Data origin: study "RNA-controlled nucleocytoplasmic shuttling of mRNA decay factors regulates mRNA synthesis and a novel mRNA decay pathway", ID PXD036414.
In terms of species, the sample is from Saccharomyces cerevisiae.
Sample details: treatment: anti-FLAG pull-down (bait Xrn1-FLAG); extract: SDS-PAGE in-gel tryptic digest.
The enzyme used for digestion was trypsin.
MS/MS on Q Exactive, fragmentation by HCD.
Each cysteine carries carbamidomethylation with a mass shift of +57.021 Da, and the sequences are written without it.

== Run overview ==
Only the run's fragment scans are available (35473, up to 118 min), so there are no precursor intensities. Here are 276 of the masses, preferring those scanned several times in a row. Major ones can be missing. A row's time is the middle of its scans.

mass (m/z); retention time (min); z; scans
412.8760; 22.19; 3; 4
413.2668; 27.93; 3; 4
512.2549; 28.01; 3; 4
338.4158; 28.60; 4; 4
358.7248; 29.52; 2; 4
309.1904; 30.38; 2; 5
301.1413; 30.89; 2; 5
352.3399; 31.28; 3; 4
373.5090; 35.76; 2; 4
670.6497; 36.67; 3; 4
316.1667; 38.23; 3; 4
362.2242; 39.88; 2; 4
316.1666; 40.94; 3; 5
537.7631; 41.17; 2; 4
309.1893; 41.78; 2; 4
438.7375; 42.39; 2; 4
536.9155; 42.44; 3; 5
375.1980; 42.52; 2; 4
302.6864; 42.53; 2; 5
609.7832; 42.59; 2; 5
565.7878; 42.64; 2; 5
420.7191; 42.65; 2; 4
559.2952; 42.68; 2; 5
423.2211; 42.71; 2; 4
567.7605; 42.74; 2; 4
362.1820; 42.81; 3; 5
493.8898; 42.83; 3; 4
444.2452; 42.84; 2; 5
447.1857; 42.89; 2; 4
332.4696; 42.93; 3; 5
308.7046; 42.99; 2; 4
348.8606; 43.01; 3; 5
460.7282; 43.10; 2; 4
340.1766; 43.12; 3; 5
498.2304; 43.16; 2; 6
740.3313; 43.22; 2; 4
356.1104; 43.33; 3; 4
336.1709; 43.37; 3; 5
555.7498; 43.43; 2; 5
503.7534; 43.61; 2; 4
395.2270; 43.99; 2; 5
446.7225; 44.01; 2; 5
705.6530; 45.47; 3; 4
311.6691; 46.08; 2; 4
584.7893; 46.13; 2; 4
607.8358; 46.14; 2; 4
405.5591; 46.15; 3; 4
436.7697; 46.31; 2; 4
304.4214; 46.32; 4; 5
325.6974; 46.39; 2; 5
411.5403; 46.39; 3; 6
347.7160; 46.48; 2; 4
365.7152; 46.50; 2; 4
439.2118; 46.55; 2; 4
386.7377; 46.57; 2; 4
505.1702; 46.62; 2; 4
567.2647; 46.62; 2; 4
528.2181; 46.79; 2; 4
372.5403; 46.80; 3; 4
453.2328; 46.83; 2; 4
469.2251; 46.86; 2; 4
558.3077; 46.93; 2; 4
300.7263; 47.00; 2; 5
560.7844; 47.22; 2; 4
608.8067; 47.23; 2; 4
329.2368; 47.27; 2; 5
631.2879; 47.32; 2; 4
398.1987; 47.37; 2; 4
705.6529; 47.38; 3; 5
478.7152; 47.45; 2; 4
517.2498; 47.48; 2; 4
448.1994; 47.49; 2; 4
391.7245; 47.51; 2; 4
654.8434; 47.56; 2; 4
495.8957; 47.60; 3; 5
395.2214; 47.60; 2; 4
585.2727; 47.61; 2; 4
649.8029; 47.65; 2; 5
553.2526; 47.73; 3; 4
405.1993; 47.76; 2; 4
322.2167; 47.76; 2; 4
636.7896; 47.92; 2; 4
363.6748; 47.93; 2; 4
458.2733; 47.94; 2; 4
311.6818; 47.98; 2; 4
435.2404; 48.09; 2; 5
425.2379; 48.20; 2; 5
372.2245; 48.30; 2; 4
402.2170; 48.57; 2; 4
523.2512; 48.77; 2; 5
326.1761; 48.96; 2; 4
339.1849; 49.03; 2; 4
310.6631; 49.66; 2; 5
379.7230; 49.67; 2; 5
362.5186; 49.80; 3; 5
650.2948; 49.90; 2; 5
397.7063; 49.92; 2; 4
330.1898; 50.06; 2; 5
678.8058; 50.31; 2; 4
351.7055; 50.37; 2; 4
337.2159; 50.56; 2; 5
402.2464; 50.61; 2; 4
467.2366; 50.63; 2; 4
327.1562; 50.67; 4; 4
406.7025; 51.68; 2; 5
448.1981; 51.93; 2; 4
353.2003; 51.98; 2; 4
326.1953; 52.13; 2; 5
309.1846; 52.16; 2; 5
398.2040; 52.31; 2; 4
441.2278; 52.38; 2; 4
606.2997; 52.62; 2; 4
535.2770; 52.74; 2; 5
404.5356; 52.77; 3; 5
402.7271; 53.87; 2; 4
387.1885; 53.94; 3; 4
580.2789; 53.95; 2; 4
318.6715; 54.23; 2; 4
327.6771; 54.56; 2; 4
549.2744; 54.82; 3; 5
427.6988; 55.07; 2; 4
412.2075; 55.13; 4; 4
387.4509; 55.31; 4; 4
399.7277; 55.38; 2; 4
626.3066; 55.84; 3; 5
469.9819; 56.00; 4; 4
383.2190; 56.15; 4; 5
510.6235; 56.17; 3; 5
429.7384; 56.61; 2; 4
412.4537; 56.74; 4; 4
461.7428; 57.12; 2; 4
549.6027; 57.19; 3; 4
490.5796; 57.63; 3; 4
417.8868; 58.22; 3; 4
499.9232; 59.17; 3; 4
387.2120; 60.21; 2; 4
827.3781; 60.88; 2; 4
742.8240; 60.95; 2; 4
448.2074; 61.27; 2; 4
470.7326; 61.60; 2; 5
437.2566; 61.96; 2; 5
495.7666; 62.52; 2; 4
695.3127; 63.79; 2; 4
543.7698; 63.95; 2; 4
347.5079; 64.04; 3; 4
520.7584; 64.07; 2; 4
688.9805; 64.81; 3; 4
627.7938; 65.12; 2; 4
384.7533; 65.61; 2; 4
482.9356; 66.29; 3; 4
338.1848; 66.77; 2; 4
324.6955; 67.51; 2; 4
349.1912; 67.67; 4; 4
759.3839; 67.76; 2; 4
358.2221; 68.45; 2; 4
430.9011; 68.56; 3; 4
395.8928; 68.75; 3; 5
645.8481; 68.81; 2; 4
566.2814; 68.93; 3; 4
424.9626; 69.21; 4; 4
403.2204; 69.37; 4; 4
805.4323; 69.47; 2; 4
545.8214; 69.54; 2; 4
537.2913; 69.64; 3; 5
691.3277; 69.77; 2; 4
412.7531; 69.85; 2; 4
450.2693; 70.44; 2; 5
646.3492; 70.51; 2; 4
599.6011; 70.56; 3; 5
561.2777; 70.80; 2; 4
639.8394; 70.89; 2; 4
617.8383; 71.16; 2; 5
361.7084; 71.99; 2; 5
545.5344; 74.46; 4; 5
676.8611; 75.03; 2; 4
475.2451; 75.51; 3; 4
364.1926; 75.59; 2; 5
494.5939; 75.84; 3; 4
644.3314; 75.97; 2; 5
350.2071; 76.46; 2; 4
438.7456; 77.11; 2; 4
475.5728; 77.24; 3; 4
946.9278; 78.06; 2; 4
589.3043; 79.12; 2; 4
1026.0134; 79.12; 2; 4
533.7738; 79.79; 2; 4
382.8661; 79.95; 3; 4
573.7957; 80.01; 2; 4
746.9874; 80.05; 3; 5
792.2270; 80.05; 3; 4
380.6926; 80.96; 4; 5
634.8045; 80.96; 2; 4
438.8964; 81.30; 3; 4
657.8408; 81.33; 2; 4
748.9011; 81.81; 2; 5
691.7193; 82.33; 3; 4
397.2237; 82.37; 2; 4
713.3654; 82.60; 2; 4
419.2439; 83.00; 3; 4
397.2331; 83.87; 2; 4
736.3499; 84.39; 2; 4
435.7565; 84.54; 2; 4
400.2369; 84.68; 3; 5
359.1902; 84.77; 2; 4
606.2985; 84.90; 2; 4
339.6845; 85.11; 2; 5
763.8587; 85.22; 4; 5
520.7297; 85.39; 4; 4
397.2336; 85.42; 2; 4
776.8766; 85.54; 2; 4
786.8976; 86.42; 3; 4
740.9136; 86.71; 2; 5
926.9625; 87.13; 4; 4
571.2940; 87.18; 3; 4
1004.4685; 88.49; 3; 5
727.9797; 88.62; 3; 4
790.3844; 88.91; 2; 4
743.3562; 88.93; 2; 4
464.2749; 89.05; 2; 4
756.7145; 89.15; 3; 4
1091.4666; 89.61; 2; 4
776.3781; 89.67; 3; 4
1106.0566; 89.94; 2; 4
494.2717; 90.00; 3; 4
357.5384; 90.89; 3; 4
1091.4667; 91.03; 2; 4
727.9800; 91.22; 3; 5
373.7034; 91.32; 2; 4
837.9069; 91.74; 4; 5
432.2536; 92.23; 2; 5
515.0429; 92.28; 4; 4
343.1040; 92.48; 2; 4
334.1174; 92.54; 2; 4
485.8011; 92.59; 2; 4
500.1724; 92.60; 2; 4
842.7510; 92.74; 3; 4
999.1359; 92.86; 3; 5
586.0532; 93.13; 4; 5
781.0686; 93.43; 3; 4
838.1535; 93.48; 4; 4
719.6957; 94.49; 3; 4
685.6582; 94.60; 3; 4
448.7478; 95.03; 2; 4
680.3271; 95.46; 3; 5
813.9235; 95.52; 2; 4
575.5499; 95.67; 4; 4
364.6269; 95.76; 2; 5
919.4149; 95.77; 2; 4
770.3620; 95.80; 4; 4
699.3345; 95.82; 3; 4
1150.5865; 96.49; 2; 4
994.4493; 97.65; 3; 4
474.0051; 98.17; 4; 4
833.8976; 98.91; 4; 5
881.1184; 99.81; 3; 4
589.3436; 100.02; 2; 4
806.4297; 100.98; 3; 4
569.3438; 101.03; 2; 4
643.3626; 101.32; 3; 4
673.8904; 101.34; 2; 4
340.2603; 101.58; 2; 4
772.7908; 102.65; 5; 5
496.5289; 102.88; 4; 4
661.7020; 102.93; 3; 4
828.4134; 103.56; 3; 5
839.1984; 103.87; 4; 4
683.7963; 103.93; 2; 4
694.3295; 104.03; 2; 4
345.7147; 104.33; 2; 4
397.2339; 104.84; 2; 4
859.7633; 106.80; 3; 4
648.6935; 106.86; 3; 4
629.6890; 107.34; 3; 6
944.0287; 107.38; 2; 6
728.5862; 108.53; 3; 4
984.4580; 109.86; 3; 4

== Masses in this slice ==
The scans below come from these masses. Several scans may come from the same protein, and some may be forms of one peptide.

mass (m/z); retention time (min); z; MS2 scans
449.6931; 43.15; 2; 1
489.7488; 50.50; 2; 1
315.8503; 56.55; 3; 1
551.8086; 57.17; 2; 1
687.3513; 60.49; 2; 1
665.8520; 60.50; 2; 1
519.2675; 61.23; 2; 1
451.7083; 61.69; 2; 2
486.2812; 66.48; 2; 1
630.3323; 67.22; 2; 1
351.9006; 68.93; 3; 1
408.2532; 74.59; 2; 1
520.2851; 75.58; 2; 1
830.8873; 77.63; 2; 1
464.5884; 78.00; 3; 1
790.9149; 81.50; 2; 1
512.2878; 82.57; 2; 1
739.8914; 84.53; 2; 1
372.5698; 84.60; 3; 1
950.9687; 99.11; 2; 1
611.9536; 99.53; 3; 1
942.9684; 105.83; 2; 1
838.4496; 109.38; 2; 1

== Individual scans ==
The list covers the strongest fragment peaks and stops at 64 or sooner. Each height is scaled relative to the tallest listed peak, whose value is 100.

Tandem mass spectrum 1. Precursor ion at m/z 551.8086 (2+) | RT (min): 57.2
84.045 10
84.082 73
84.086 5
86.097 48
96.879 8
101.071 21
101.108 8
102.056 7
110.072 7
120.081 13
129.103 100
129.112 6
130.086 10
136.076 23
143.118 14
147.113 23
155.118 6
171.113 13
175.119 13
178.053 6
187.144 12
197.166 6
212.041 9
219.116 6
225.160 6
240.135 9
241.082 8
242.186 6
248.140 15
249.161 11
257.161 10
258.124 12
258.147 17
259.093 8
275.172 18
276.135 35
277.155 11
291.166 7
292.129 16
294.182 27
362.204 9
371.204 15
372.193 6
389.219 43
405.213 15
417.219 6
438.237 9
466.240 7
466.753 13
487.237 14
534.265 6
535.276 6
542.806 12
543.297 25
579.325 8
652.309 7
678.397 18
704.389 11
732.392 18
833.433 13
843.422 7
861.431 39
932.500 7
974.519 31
Rank 1: KLELEQAGSK
Confidence: 0.99
Labelled peaks:
* 147.11 = y1
* 291.17 = y3
* 362.20 = y4
* 732.39 = y7
* 861.43 = y8
* 974.52 = y9
* 242.19 = b2
* 129.10 = y1-18
* 130.09 = y1-17
* 843.42 = y8-18
* 225.16 = b2-17
* 101.11 = a1
* 542.81 = precursor-18^2
* 543.30 = precursor-17^2
* 84.05 = Imm-E-18
* 84.08 = Imm-K-17
* 86.10 = Imm-L/I
* 101.07 = Imm-Q
* 102.06 = Imm-E

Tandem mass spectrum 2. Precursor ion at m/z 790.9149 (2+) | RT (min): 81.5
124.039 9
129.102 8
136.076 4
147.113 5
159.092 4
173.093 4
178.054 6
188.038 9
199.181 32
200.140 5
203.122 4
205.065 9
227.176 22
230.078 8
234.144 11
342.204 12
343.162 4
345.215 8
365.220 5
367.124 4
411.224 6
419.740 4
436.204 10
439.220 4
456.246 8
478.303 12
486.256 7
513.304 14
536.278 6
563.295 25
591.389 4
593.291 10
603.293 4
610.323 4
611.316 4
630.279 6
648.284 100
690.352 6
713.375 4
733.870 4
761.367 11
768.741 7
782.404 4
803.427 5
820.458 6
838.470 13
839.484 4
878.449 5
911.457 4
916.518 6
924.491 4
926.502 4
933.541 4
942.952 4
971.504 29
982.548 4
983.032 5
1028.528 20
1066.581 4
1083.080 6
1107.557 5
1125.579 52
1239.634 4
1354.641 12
Rank 1: IIDNPGPLIPDSDSK
Confidence: 0.99
Labelled peaks:
* 147.11 = y1
* 234.14 = y2
* 436.20 = y4
* 648.28 = y6
* 761.37 = y7
* 971.50 = y9
* 486.26 = y9^2
* 1028.53 = y10
* 1125.58 = y11
* 563.30 = y11^2
* 1239.63 = y12
* 1354.64 = y13
* 227.18 = b2
* 342.20 = b3
* 456.25 = b4
* 610.32 = b6
* 820.46 = b8
* 933.54 = b9
* 129.10 = y1-18
* 630.28 = y6-18
* 611.32 = y12-18^2
* 439.22 = b4-17
* 593.29 = b6-17
* 690.35 = b7-17
* 803.43 = b8-17
* 916.52 = b9-17
* 199.18 = a2
* 782.40 = precursor-17^2
* 230.08 = internal DN
* 343.16 = internal IDN
* 365.22 = internal PGPL
* 478.30 = internal PGPLI

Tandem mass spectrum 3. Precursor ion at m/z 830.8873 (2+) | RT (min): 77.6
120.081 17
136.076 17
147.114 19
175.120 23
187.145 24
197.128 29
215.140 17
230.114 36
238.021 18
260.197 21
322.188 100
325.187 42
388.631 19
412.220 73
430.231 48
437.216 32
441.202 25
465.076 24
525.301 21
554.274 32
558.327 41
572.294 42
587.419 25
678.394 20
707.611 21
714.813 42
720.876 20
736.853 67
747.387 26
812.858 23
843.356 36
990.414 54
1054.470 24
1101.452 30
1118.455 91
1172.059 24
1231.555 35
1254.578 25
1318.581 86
Rank 1: ITQSIQM(ox)NEYDFR
Confidence: 0.99
Labelled peaks:
* 175.12 = y1
* 322.19 = y2
* 437.22 = y3
* 843.36 = y6
* 990.41 = y7
* 1118.46 = y8
* 1231.56 = y9
* 1318.58 = y10
* 215.14 = b2
* 430.23 = b4
* 1254.58 = y10-64
* 714.81 = y11-18^2
* 197.13 = b2-18
* 325.19 = b3-18
* 412.22 = b4-18
* 525.30 = b5-18
* 187.15 = a2
* 230.11 = internal TQ
* 120.08 = Imm-F
* 136.08 = Imm-Y

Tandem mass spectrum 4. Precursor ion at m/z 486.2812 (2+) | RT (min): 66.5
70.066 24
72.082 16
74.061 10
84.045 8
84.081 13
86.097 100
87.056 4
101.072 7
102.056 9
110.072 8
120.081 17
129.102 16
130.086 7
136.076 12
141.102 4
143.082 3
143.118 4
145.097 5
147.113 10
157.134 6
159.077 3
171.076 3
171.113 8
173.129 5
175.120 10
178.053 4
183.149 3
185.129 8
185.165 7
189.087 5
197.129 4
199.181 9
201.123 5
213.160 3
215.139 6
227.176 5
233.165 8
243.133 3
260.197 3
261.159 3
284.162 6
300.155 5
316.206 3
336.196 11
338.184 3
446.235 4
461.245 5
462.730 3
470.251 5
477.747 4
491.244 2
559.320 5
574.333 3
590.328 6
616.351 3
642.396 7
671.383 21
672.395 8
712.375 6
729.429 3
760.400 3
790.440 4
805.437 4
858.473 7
Rank 1: LGELINNAK
Confidence: 0.99
Labelled peaks:
* 147.11 = y1
* 446.24 = y4
* 559.32 = y5
* 858.47 = y8
* 171.11 = b2
* 300.16 = b3
* 129.10 = y1-18
* 130.09 = y1-17
* 201.12 = y2-17
* 143.12 = a2
* 84.05 = Imm-E-18
* 84.08 = Imm-K-17
* 86.10 = Imm-L/I
* 87.06 = Imm-N
* 102.06 = Imm-E

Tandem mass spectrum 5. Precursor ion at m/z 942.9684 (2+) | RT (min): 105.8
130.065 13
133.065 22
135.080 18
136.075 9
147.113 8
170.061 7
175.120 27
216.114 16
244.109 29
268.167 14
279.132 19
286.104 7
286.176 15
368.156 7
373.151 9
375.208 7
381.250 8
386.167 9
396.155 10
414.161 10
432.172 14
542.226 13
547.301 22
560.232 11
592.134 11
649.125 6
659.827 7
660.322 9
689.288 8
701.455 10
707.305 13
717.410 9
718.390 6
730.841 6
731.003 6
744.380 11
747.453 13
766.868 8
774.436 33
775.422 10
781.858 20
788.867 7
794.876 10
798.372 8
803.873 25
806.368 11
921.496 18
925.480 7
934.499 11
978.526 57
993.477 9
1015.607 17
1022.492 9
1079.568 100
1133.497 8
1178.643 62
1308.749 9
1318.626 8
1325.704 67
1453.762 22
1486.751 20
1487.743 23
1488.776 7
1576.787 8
Rank 1: SSEGAQFVTGFGGIGAMLR
Confidence: 0.99
Labelled peaks:
* 175.12 = y1
* 547.30 = y5
* 717.41 = y7
* 774.44 = y8
* 921.50 = y9
* 978.53 = y10
* 1079.57 = y11
* 1178.64 = y12
* 1325.70 = y13
* 1453.76 = y14
* 432.17 = b5
* 560.23 = b6
* 707.31 = b7
* 806.37 = b8
* 718.39 = y14-18^2
* 286.10 = b3-18
* 414.16 = b5-18
* 542.23 = b6-18
* 689.29 = b7-18
* 386.17 = internal EGAQ

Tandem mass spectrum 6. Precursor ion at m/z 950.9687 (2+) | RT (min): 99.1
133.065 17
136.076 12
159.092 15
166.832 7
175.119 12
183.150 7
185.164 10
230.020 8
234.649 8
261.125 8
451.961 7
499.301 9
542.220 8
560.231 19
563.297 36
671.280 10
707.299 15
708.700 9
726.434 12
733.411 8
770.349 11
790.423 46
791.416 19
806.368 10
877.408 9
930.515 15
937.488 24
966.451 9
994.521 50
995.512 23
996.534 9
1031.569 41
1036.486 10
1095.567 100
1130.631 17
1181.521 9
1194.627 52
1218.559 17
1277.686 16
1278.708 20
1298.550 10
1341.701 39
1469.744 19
Against scan 5, this peptide measures about 16.00 Da heavier. The peaks in common include scan 5's b6, b7, b8 and y1. Moved by the same mass: scan 5's y5 to 563.30, y8 to 790.42, y9 to 937.49, y10 to 994.52, y11 to 1095.57.
Rank 1: SSEGAQFVTGFGGIGAM(ox)LR
Confidence: 0.99
Labelled peaks:
* 175.12 = y1
* 563.30 = y5
* 790.42 = y8
* 937.49 = y9
* 994.52 = y10
* 1095.57 = y11
* 1194.63 = y12
* 1341.70 = y13
* 1469.74 = y14
* 560.23 = b6
* 707.30 = b7
* 806.37 = b8
* 499.30 = y5-64
* 930.52 = y10-64
* 1031.57 = y11-64
* 1130.63 = y12-64
* 542.22 = b6-18
* 261.13 = internal M(ox)L

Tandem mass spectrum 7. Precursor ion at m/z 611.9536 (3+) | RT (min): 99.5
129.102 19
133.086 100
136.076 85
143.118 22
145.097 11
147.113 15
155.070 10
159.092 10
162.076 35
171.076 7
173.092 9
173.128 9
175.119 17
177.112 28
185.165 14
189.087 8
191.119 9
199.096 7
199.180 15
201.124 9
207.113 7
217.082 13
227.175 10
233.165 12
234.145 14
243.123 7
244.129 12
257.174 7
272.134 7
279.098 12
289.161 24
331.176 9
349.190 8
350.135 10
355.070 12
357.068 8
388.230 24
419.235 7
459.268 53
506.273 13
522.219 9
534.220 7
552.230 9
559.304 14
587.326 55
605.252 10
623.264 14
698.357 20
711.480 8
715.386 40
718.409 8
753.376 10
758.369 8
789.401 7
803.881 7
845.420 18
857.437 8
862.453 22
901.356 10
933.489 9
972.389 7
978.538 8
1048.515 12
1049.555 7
Rank 1: TDYTAAYDAFQQAVNR
Confidence: 0.99
Labelled peaks:
* 175.12 = y1
* 289.16 = y2
* 388.23 = y3
* 459.27 = y4
* 587.33 = y5
* 715.39 = y6
* 862.45 = y7
* 933.49 = y8
* 1048.52 = y9
* 217.08 = b2
* 552.23 = b5
* 623.26 = b6
* 901.36 = b8
* 972.39 = b9
* 272.13 = y2-17
* 698.36 = y6-17
* 845.42 = y7-17
* 534.22 = b5-18
* 605.25 = b6-18
* 189.09 = a2
* 145.10 = internal TA-28
* 173.09 = internal TA
* 244.13 = internal TAA
* 279.10 = internal DY
* 350.14 = internal AYD
* 136.08 = Imm-Y

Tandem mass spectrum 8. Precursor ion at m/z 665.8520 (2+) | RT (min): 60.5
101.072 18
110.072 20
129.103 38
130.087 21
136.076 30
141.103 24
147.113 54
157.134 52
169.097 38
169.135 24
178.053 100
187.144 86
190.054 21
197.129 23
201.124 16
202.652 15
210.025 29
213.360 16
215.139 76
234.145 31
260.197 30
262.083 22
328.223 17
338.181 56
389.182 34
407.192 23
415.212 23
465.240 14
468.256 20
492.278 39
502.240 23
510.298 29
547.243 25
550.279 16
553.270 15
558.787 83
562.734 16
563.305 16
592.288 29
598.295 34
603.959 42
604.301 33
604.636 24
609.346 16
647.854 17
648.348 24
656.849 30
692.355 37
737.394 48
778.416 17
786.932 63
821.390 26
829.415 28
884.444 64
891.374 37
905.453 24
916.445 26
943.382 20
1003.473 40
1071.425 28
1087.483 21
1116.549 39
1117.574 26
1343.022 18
Rank 1: TILSSHGGISSSGK
Confidence: 0.90
Labelled peaks:
* 147.11 = y1
* 692.36 = y8
* 829.42 = y9
* 415.21 = y9^2
* 916.45 = y10
* 1003.47 = y11
* 502.24 = y11^2
* 1116.55 = y12
* 558.79 = y12^2
* 215.14 = b2
* 328.22 = b3
* 129.10 = y1-18
* 130.09 = y1-17
* 550.28 = y12-17^2
* 197.13 = b2-18
* 468.26 = b10-18^2
* 187.14 = a2
* 656.85 = precursor-18^2
* 110.07 = Imm-H

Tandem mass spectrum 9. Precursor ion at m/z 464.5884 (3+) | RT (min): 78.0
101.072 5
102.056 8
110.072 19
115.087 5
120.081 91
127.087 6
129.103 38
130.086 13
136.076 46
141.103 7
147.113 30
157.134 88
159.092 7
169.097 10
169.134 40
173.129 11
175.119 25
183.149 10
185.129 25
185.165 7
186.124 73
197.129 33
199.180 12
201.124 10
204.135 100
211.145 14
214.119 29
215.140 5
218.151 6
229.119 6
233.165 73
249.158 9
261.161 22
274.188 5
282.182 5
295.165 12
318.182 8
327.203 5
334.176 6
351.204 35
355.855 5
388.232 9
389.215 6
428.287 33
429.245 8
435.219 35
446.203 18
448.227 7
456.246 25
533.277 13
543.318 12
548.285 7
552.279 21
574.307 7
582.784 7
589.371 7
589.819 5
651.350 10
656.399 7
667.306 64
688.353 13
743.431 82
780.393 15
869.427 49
Rank 1: NVIPVPSHWQSK
Confidence: 0.90
Labelled peaks:
* 147.11 = y1
* 548.29 = y4
* 869.43 = y7
* 435.22 = y7^2
* 533.28 = y9^2
* 355.86 = y9^3
* 589.82 = y10^2
* 214.12 = b2
* 327.20 = b3
* 129.10 = y1-18
* 130.09 = y1-17
* 186.12 = a2
* 101.07 = Imm-Q
* 110.07 = Imm-H
* 159.09 = Imm-W

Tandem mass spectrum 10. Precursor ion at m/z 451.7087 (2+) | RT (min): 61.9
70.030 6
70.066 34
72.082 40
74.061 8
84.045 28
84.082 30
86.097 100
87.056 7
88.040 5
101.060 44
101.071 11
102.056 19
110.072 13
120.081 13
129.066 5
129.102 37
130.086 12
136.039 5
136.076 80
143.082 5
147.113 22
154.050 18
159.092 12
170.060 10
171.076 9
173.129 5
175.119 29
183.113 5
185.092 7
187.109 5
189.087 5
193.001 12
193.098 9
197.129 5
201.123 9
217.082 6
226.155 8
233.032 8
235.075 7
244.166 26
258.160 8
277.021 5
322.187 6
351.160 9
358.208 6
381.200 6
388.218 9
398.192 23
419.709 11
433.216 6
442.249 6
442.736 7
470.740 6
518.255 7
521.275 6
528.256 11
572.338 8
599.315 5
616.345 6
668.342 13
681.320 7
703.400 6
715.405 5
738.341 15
Rank 1: SM(ox)FYNPK
Confidence: 0.99
Labelled peaks:
* 147.11 = y1
* 244.17 = y2
* 358.21 = y3
* 521.28 = y4
* 668.34 = y5
* 235.08 = b2
* 129.10 = y1-18
* 130.09 = y1-17
* 226.16 = y2-18
* 171.08 = b2-64
* 419.71 = precursor-64^2
* 70.07 = Imm-P
* 84.08 = Imm-K-17
* 87.06 = Imm-N
* 120.08 = Imm-F
* 136.08 = Imm-Y

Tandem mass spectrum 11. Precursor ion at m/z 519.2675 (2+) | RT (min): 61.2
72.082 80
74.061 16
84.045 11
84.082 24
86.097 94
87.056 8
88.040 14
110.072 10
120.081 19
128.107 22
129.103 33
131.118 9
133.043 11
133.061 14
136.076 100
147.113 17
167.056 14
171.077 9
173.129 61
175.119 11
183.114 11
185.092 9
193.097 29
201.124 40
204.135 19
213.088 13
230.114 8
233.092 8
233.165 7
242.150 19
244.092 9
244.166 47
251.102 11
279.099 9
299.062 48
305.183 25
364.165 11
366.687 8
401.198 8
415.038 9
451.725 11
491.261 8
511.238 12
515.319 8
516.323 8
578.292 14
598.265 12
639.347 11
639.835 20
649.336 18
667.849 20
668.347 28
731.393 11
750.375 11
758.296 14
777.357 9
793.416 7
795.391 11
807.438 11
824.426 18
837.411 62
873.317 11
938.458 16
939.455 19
Rank 1: VTSTASWTGK
Confidence: 0.99
Labelled peaks:
* 147.11 = y1
* 204.14 = y2
* 305.18 = y3
* 491.26 = y4
* 578.29 = y5
* 649.34 = y6
* 750.38 = y7
* 837.41 = y8
* 938.46 = y9
* 201.12 = b2
* 129.10 = y1-18
* 366.69 = y7-18^2
* 183.11 = b2-18
* 173.13 = a2
* 72.08 = Imm-V
* 74.06 = Imm-T
* 84.08 = Imm-K-17

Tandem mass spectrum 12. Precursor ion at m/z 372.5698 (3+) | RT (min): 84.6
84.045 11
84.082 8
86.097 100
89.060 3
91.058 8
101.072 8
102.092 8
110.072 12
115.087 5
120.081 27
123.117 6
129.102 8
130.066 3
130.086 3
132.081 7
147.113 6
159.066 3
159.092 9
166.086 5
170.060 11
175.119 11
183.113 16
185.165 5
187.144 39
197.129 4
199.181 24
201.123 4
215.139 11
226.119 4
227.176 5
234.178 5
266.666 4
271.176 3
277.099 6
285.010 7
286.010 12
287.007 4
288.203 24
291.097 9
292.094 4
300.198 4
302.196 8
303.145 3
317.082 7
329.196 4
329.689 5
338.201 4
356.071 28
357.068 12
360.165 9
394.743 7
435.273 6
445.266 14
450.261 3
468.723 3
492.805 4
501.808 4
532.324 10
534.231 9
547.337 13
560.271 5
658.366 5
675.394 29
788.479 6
Rank 1: LLTLQFRPK
Confidence: 0.99
Labelled peaks:
* 147.11 = y1
* 547.34 = y4
* 675.39 = y5
* 338.20 = y5^2
* 788.48 = y6
* 394.74 = y6^2
* 445.27 = y7^2
* 501.81 = y8^2
* 227.18 = b2
* 129.10 = y1-18
* 130.09 = y1-17
* 658.37 = y5-17
* 329.69 = y5-17^2
* 492.81 = y8-18^2
* 199.18 = a2
* 84.05 = Imm-Q-17
* 84.08 = Imm-K-17
* 86.10 = Imm-L/I
* 101.07 = Imm-Q
* 120.08 = Imm-F

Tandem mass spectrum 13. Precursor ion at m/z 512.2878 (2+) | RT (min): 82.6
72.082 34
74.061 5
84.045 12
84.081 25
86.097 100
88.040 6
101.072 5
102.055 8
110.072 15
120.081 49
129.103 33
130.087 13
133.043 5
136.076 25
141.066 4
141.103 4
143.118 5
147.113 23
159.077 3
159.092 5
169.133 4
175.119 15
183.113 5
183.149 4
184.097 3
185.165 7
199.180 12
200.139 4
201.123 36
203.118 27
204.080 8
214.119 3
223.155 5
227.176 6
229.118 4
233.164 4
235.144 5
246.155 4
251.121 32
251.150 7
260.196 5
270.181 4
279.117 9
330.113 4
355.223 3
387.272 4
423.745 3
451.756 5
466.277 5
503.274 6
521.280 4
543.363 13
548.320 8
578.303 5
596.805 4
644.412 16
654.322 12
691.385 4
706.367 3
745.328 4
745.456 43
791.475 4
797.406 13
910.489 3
Rank 1: FMTTGVLVR
Confidence: 0.99
Labelled peaks:
* 175.12 = y1
* 387.27 = y3
* 543.36 = y5
* 644.41 = y6
* 745.46 = y7
* 279.12 = b2
* 251.12 = a2
* 141.07 = internal TG-18
* 159.08 = internal TG
* 270.18 = internal GVL
* 72.08 = Imm-V
* 74.06 = Imm-T
* 86.10 = Imm-L/I
* 120.08 = Imm-F

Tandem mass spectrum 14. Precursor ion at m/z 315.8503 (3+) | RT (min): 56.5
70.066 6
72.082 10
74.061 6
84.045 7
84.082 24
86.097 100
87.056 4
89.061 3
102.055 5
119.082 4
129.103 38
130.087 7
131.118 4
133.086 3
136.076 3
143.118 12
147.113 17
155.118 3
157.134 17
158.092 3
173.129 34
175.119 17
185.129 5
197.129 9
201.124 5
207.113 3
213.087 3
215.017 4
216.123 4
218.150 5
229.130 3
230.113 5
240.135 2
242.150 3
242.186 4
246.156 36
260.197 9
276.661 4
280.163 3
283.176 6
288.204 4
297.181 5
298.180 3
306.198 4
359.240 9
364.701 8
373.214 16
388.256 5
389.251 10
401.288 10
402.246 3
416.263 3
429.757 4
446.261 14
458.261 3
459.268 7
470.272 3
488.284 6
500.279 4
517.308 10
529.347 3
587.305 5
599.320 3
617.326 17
Rank 1: SLKEEIAR
Confidence: 0.99
Labelled peaks:
* 175.12 = y1
* 246.16 = y2
* 359.24 = y3
* 488.28 = y4
* 617.33 = y5
* 373.21 = y6^2
* 429.76 = y7^2
* 201.12 = b2
* 458.26 = b4
* 587.31 = b5
* 158.09 = y1-17
* 229.13 = y2-17
* 470.27 = y4-18
* 599.32 = y5-18
* 364.70 = y6-17^2
* 173.13 = a2
* 157.13 = internal IA-28
* 185.13 = internal IA
* 242.19 = internal LK
* 84.05 = Imm-E-18
* 84.08 = Imm-K-17
* 86.10 = Imm-L/I
* 102.06 = Imm-E

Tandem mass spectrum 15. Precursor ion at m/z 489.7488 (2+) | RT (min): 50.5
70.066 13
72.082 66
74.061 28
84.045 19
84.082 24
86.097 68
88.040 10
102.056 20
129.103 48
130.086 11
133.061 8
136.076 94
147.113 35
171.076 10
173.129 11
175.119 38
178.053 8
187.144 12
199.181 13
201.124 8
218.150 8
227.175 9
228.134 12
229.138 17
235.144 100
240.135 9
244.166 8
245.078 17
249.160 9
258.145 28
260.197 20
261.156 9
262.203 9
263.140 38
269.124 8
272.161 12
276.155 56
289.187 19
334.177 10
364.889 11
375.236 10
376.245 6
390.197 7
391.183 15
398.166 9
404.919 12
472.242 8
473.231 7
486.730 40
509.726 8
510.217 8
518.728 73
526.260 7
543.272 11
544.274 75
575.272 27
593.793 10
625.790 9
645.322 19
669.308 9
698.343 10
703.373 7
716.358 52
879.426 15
Rank 1: VYATPGNEK
Confidence: 0.99
Labelled peaks:
* 147.11 = y1
* 276.16 = y2
* 390.20 = y3
* 544.27 = y5
* 645.32 = y6
* 716.36 = y7
* 879.43 = y8
* 263.14 = b2
* 334.18 = b3
* 129.10 = y1-18
* 130.09 = y1-17
* 258.15 = y2-18
* 526.26 = y5-18
* 698.34 = y7-18
* 235.14 = a2
* 269.12 = internal PGN
* 398.17 = internal PGNE
* 70.07 = Imm-P
* 72.08 = Imm-V
* 74.06 = Imm-T
* 84.05 = Imm-E-18
* 84.08 = Imm-K-17
* 102.06 = Imm-E
* 136.08 = Imm-Y

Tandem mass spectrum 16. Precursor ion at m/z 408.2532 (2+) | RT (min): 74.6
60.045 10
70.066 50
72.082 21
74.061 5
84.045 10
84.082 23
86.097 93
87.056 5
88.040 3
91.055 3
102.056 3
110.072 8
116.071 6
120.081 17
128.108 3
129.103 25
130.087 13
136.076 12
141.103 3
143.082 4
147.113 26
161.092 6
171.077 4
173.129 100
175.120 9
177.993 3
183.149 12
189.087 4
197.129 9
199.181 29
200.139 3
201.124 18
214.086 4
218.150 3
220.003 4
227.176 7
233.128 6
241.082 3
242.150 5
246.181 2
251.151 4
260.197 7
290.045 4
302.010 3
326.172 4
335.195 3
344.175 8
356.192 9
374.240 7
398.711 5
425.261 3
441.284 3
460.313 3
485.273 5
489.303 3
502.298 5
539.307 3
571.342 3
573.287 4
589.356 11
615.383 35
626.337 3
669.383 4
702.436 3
Rank 1: SILQNIK
Confidence: 0.95
Labelled peaks:
* 147.11 = y1
* 260.20 = y2
* 374.24 = y3
* 502.30 = y4
* 615.38 = y5
* 201.12 = b2
* 129.10 = y1-18
* 130.09 = y1-17
* 485.27 = y4-17
* 60.05 = a1
* 173.13 = a2
* 199.18 = internal IL-28
* 227.18 = internal IL
* 242.15 = internal LQ
* 356.19 = internal LQN
* 84.05 = Imm-Q-17
* 84.08 = Imm-K-17
* 86.10 = Imm-L/I
* 87.06 = Imm-N

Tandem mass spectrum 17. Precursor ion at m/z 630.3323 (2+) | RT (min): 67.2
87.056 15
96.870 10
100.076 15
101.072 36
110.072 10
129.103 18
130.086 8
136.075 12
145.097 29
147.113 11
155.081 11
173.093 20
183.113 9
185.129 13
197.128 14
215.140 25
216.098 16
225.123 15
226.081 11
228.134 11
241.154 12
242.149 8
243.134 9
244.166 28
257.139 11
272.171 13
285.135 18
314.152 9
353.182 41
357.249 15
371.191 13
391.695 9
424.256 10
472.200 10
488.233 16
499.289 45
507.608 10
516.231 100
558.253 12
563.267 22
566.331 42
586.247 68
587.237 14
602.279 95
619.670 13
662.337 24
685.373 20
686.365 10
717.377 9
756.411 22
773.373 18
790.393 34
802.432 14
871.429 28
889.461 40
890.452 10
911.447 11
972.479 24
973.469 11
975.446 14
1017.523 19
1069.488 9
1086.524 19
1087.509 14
Rank 1: ELQVQVEESAK
Confidence: 0.90
Labelled peaks:
* 147.11 = y1
* 563.27 = y5
* 662.34 = y6
* 790.39 = y7
* 889.46 = y8
* 1017.52 = y9
* 243.13 = b2
* 371.19 = b3
* 129.10 = y1-18
* 130.09 = y1-17
* 773.37 = y7-17
* 225.12 = b2-18
* 353.18 = b3-18
* 215.14 = a2
* 101.07 = Imm-Q
Probably mixed in: ATNTDAWGPTPK [z=2] - b2 173.09, y2 244.17, y5 499.29, y8 871.43, y9 972.48, y10 1086.52

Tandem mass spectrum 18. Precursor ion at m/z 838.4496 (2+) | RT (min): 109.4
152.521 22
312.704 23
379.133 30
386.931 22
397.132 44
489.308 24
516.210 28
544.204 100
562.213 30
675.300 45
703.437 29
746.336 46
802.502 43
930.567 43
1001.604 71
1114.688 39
Rank 1: (pyro)-QSESFLAQVLTTIQK
Confidence: 0.90
Labelled peaks:
* 489.31 = y4
* 703.44 = y6
* 802.50 = y7
* 930.57 = y8
* 1001.60 = y9
* 1114.69 = y10
* 562.21 = b5
* 675.30 = b6
* 746.34 = b7
* 397.13 = b4-18
* 544.20 = b5-18

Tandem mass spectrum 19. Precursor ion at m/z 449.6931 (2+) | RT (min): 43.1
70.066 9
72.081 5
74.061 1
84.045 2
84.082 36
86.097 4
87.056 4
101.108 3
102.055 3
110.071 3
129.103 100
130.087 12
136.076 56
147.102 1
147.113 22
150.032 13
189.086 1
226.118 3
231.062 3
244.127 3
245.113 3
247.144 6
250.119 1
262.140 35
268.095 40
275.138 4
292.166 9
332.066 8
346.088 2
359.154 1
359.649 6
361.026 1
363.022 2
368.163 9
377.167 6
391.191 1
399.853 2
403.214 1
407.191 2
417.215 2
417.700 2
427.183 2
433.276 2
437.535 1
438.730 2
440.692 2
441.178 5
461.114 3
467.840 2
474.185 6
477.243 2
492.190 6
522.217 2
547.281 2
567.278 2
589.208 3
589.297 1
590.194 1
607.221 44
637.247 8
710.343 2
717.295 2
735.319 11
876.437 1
Rank 1: SEEYQDK
Confidence: 0.70
Labelled peaks:
* 147.11 = y1
* 262.14 = y2
* 637.25 = b5
* 129.10 = y1-18
* 130.09 = y1-17
* 244.13 = y2-18
* 245.11 = y2-17
* 189.09 = a2
* 440.69 = precursor-18^2
* 441.18 = precursor-17^2
* 84.05 = Imm-E-18
* 84.08 = Imm-K-17
* 101.11 = Imm-K
* 102.06 = Imm-E
* 136.08 = Imm-Y

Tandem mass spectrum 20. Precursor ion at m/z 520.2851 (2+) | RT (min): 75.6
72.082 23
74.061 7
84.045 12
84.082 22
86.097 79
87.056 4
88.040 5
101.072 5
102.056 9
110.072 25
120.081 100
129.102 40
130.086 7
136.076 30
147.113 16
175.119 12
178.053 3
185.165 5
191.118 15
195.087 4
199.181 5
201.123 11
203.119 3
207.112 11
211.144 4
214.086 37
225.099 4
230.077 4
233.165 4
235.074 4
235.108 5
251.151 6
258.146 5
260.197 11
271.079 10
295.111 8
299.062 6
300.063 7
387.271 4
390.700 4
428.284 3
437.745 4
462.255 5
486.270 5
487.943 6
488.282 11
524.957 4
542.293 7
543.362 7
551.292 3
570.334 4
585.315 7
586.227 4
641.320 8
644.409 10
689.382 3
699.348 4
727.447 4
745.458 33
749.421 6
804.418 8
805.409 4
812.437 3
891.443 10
Relative to scan 13, the neutral mass is about 15.99 Da heavier. Shared peaks include scan 13's y1, y3, y5, y6 and y7. Shifted by that mass: that scan's b2 to 295.11.
Rank 1: FM(ox)TTGVLVR
Confidence: 0.98
Labelled peaks:
* 175.12 = y1
* 387.27 = y3
* 543.36 = y5
* 644.41 = y6
* 745.46 = y7
* 295.11 = b2
* 727.45 = y7-18
* 437.75 = y8-18^2
* 488.28 = precursor-64^2
* 258.15 = internal TGV
* 72.08 = Imm-V
* 74.06 = Imm-T
* 86.10 = Imm-L/I
* 120.08 = Imm-F

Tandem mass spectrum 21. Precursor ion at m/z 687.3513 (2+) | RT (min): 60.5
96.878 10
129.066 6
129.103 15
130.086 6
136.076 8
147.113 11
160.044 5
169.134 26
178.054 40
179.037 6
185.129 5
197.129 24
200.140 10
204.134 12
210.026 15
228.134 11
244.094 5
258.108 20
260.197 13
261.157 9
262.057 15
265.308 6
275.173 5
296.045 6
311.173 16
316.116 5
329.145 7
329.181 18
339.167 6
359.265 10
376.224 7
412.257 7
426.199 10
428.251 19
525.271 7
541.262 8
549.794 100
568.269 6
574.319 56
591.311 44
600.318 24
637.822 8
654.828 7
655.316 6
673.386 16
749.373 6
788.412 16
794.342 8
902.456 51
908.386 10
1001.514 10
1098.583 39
Rank 1: SSTPVNDVPTTAGK
Confidence: 0.99
Labelled peaks:
* 147.11 = y1
* 204.13 = y2
* 275.17 = y3
* 376.22 = y4
* 574.32 = y6
* 673.39 = y7
* 788.41 = y8
* 902.46 = y9
* 1001.51 = y10
* 1098.58 = y11
* 549.79 = y11^2
* 600.32 = y12^2
* 129.10 = y1-18
* 130.09 = y1-17
* 591.31 = y12-18^2
* 258.11 = b3-18
* 568.27 = b6-18
* 129.07 = internal AG
* 169.13 = internal PV-28
* 197.13 = internal PV
* 311.17 = internal PVN
* 329.15 = internal VND
* 426.20 = internal PVND

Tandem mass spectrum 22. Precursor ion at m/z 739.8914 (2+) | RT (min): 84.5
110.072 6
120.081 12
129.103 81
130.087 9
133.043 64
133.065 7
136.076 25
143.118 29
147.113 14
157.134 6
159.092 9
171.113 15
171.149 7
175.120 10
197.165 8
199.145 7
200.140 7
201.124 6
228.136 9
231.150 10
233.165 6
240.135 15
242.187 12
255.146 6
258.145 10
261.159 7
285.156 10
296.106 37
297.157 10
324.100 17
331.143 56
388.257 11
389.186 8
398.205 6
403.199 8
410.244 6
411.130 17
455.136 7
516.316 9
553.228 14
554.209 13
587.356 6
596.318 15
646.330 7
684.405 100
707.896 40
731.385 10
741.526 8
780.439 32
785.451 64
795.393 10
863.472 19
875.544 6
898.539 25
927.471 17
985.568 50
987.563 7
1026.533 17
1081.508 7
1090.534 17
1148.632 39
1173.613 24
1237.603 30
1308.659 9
Rank 1: GICYSLTPAQLQK
Confidence: 0.99
Labelled peaks:
* 147.11 = y1
* 388.26 = y3
* 516.32 = y4
* 587.36 = y5
* 684.41 = y6
* 785.45 = y7
* 898.54 = y8
* 985.57 = y9
* 1148.63 = y10
* 1308.66 = y11
* 171.11 = b2
* 331.14 = b3
* 129.10 = y1-18
* 130.09 = y1-17
* 258.15 = y2-17
* 143.12 = a2
* 201.12 = internal SL
* 296.11 = internal CY-28
* 297.16 = internal PAQ
* 324.10 = internal CY
* 398.21 = internal TPAQ
* 410.24 = internal PAQL
* 133.04 = Imm-C(cam)
* 136.08 = Imm-Y

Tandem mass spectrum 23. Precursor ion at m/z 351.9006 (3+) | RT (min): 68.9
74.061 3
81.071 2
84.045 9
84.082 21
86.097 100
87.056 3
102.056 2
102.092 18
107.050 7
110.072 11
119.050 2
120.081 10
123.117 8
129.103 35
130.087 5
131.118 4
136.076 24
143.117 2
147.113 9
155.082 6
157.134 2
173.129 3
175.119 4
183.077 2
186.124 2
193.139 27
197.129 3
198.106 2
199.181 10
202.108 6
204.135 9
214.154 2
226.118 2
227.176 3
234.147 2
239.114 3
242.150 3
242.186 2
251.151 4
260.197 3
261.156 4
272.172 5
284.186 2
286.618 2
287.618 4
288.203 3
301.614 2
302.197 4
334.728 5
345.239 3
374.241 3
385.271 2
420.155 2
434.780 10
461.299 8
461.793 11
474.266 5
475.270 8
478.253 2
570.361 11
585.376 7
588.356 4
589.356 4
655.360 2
Rank 1: IQLKPVLNK at M+1
Confidence: 0.45
Labelled peaks:
* 147.11 = y1
* 74.06 = y1^2
* 261.16 = y2
* 374.24 = y3
* 570.36 = y5
* 242.15 = b2
* 129.10 = y1-18
* 130.09 = y1-17
* 461.79 = y8-17^2
* 214.15 = a2
* 84.05 = Imm-Q-17
* 84.08 = Imm-K-17
* 86.10 = Imm-L/I
* 87.06 = Imm-N

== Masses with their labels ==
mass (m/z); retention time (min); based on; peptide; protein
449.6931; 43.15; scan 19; SEEYQDK (uncertain); YLR419W, if the peptide is right
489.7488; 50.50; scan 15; VYATPGNEK; APE2
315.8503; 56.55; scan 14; SLKEEIAR; MYO2
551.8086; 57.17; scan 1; KLELEQAGSK; MYO2
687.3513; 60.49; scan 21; SSTPVNDVPTTAGK; YLR419W
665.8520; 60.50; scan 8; TILSSHGGISSSGK; YLR419W
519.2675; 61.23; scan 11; VTSTASWTGK; YLR419W
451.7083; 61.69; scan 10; SM(ox)FYNPK; YLR419W
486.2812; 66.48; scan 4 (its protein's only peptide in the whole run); LGELINNAK; YBR056W (rests on one peptide)
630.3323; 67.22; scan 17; ELQVQVEESAK; MYO2
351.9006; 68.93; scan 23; IQLKPVLNK at M+1 (only a guess); VIP1, if the peptide is right
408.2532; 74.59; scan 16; SILQNIK; VIP1 (or a close relative)
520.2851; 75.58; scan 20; FM(ox)TTGVLVR; YLR419W
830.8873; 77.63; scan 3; ITQSIQM(ox)NEYDFR; RFA1
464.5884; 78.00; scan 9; NVIPVPSHWQSK; CUS1
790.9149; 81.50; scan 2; IIDNPGPLIPDSDSK; YLR419W
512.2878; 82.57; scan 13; FMTTGVLVR; YLR419W
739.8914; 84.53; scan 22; GICYSLTPAQLQK; MYO2
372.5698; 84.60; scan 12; LLTLQFRPK; YLR419W
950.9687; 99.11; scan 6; SSEGAQFVTGFGGIGAM(ox)LR; SUP45
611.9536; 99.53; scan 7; TDYTAAYDAFQQAVNR; CYC8
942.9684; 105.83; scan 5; SSEGAQFVTGFGGIGAMLR; SUP45
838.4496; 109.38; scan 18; (pyro)-QSESFLAQVLTTIQK; MYO2

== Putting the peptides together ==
- Scans 1, 14, 17, 18 and 22: 5 peptides of Myosin-2 (MYO2, P19524). These scans cover residues 620-629, 970-980, 1072-1079, 1220-1234 and 1461-1473 of its 1574 residues.
- Scans 2, 8, 10, 11, 12, 13, 20 and 21: 7 peptides of Putative ATP-dependent RNA helicase YLR419W (YLR419W, Q06698). These scans cover residues 11-24, 52-61, 224-237, 312-320, 531-545, 704-712 and 946-952 of its 1435 residues. Scan 19 may belong here too.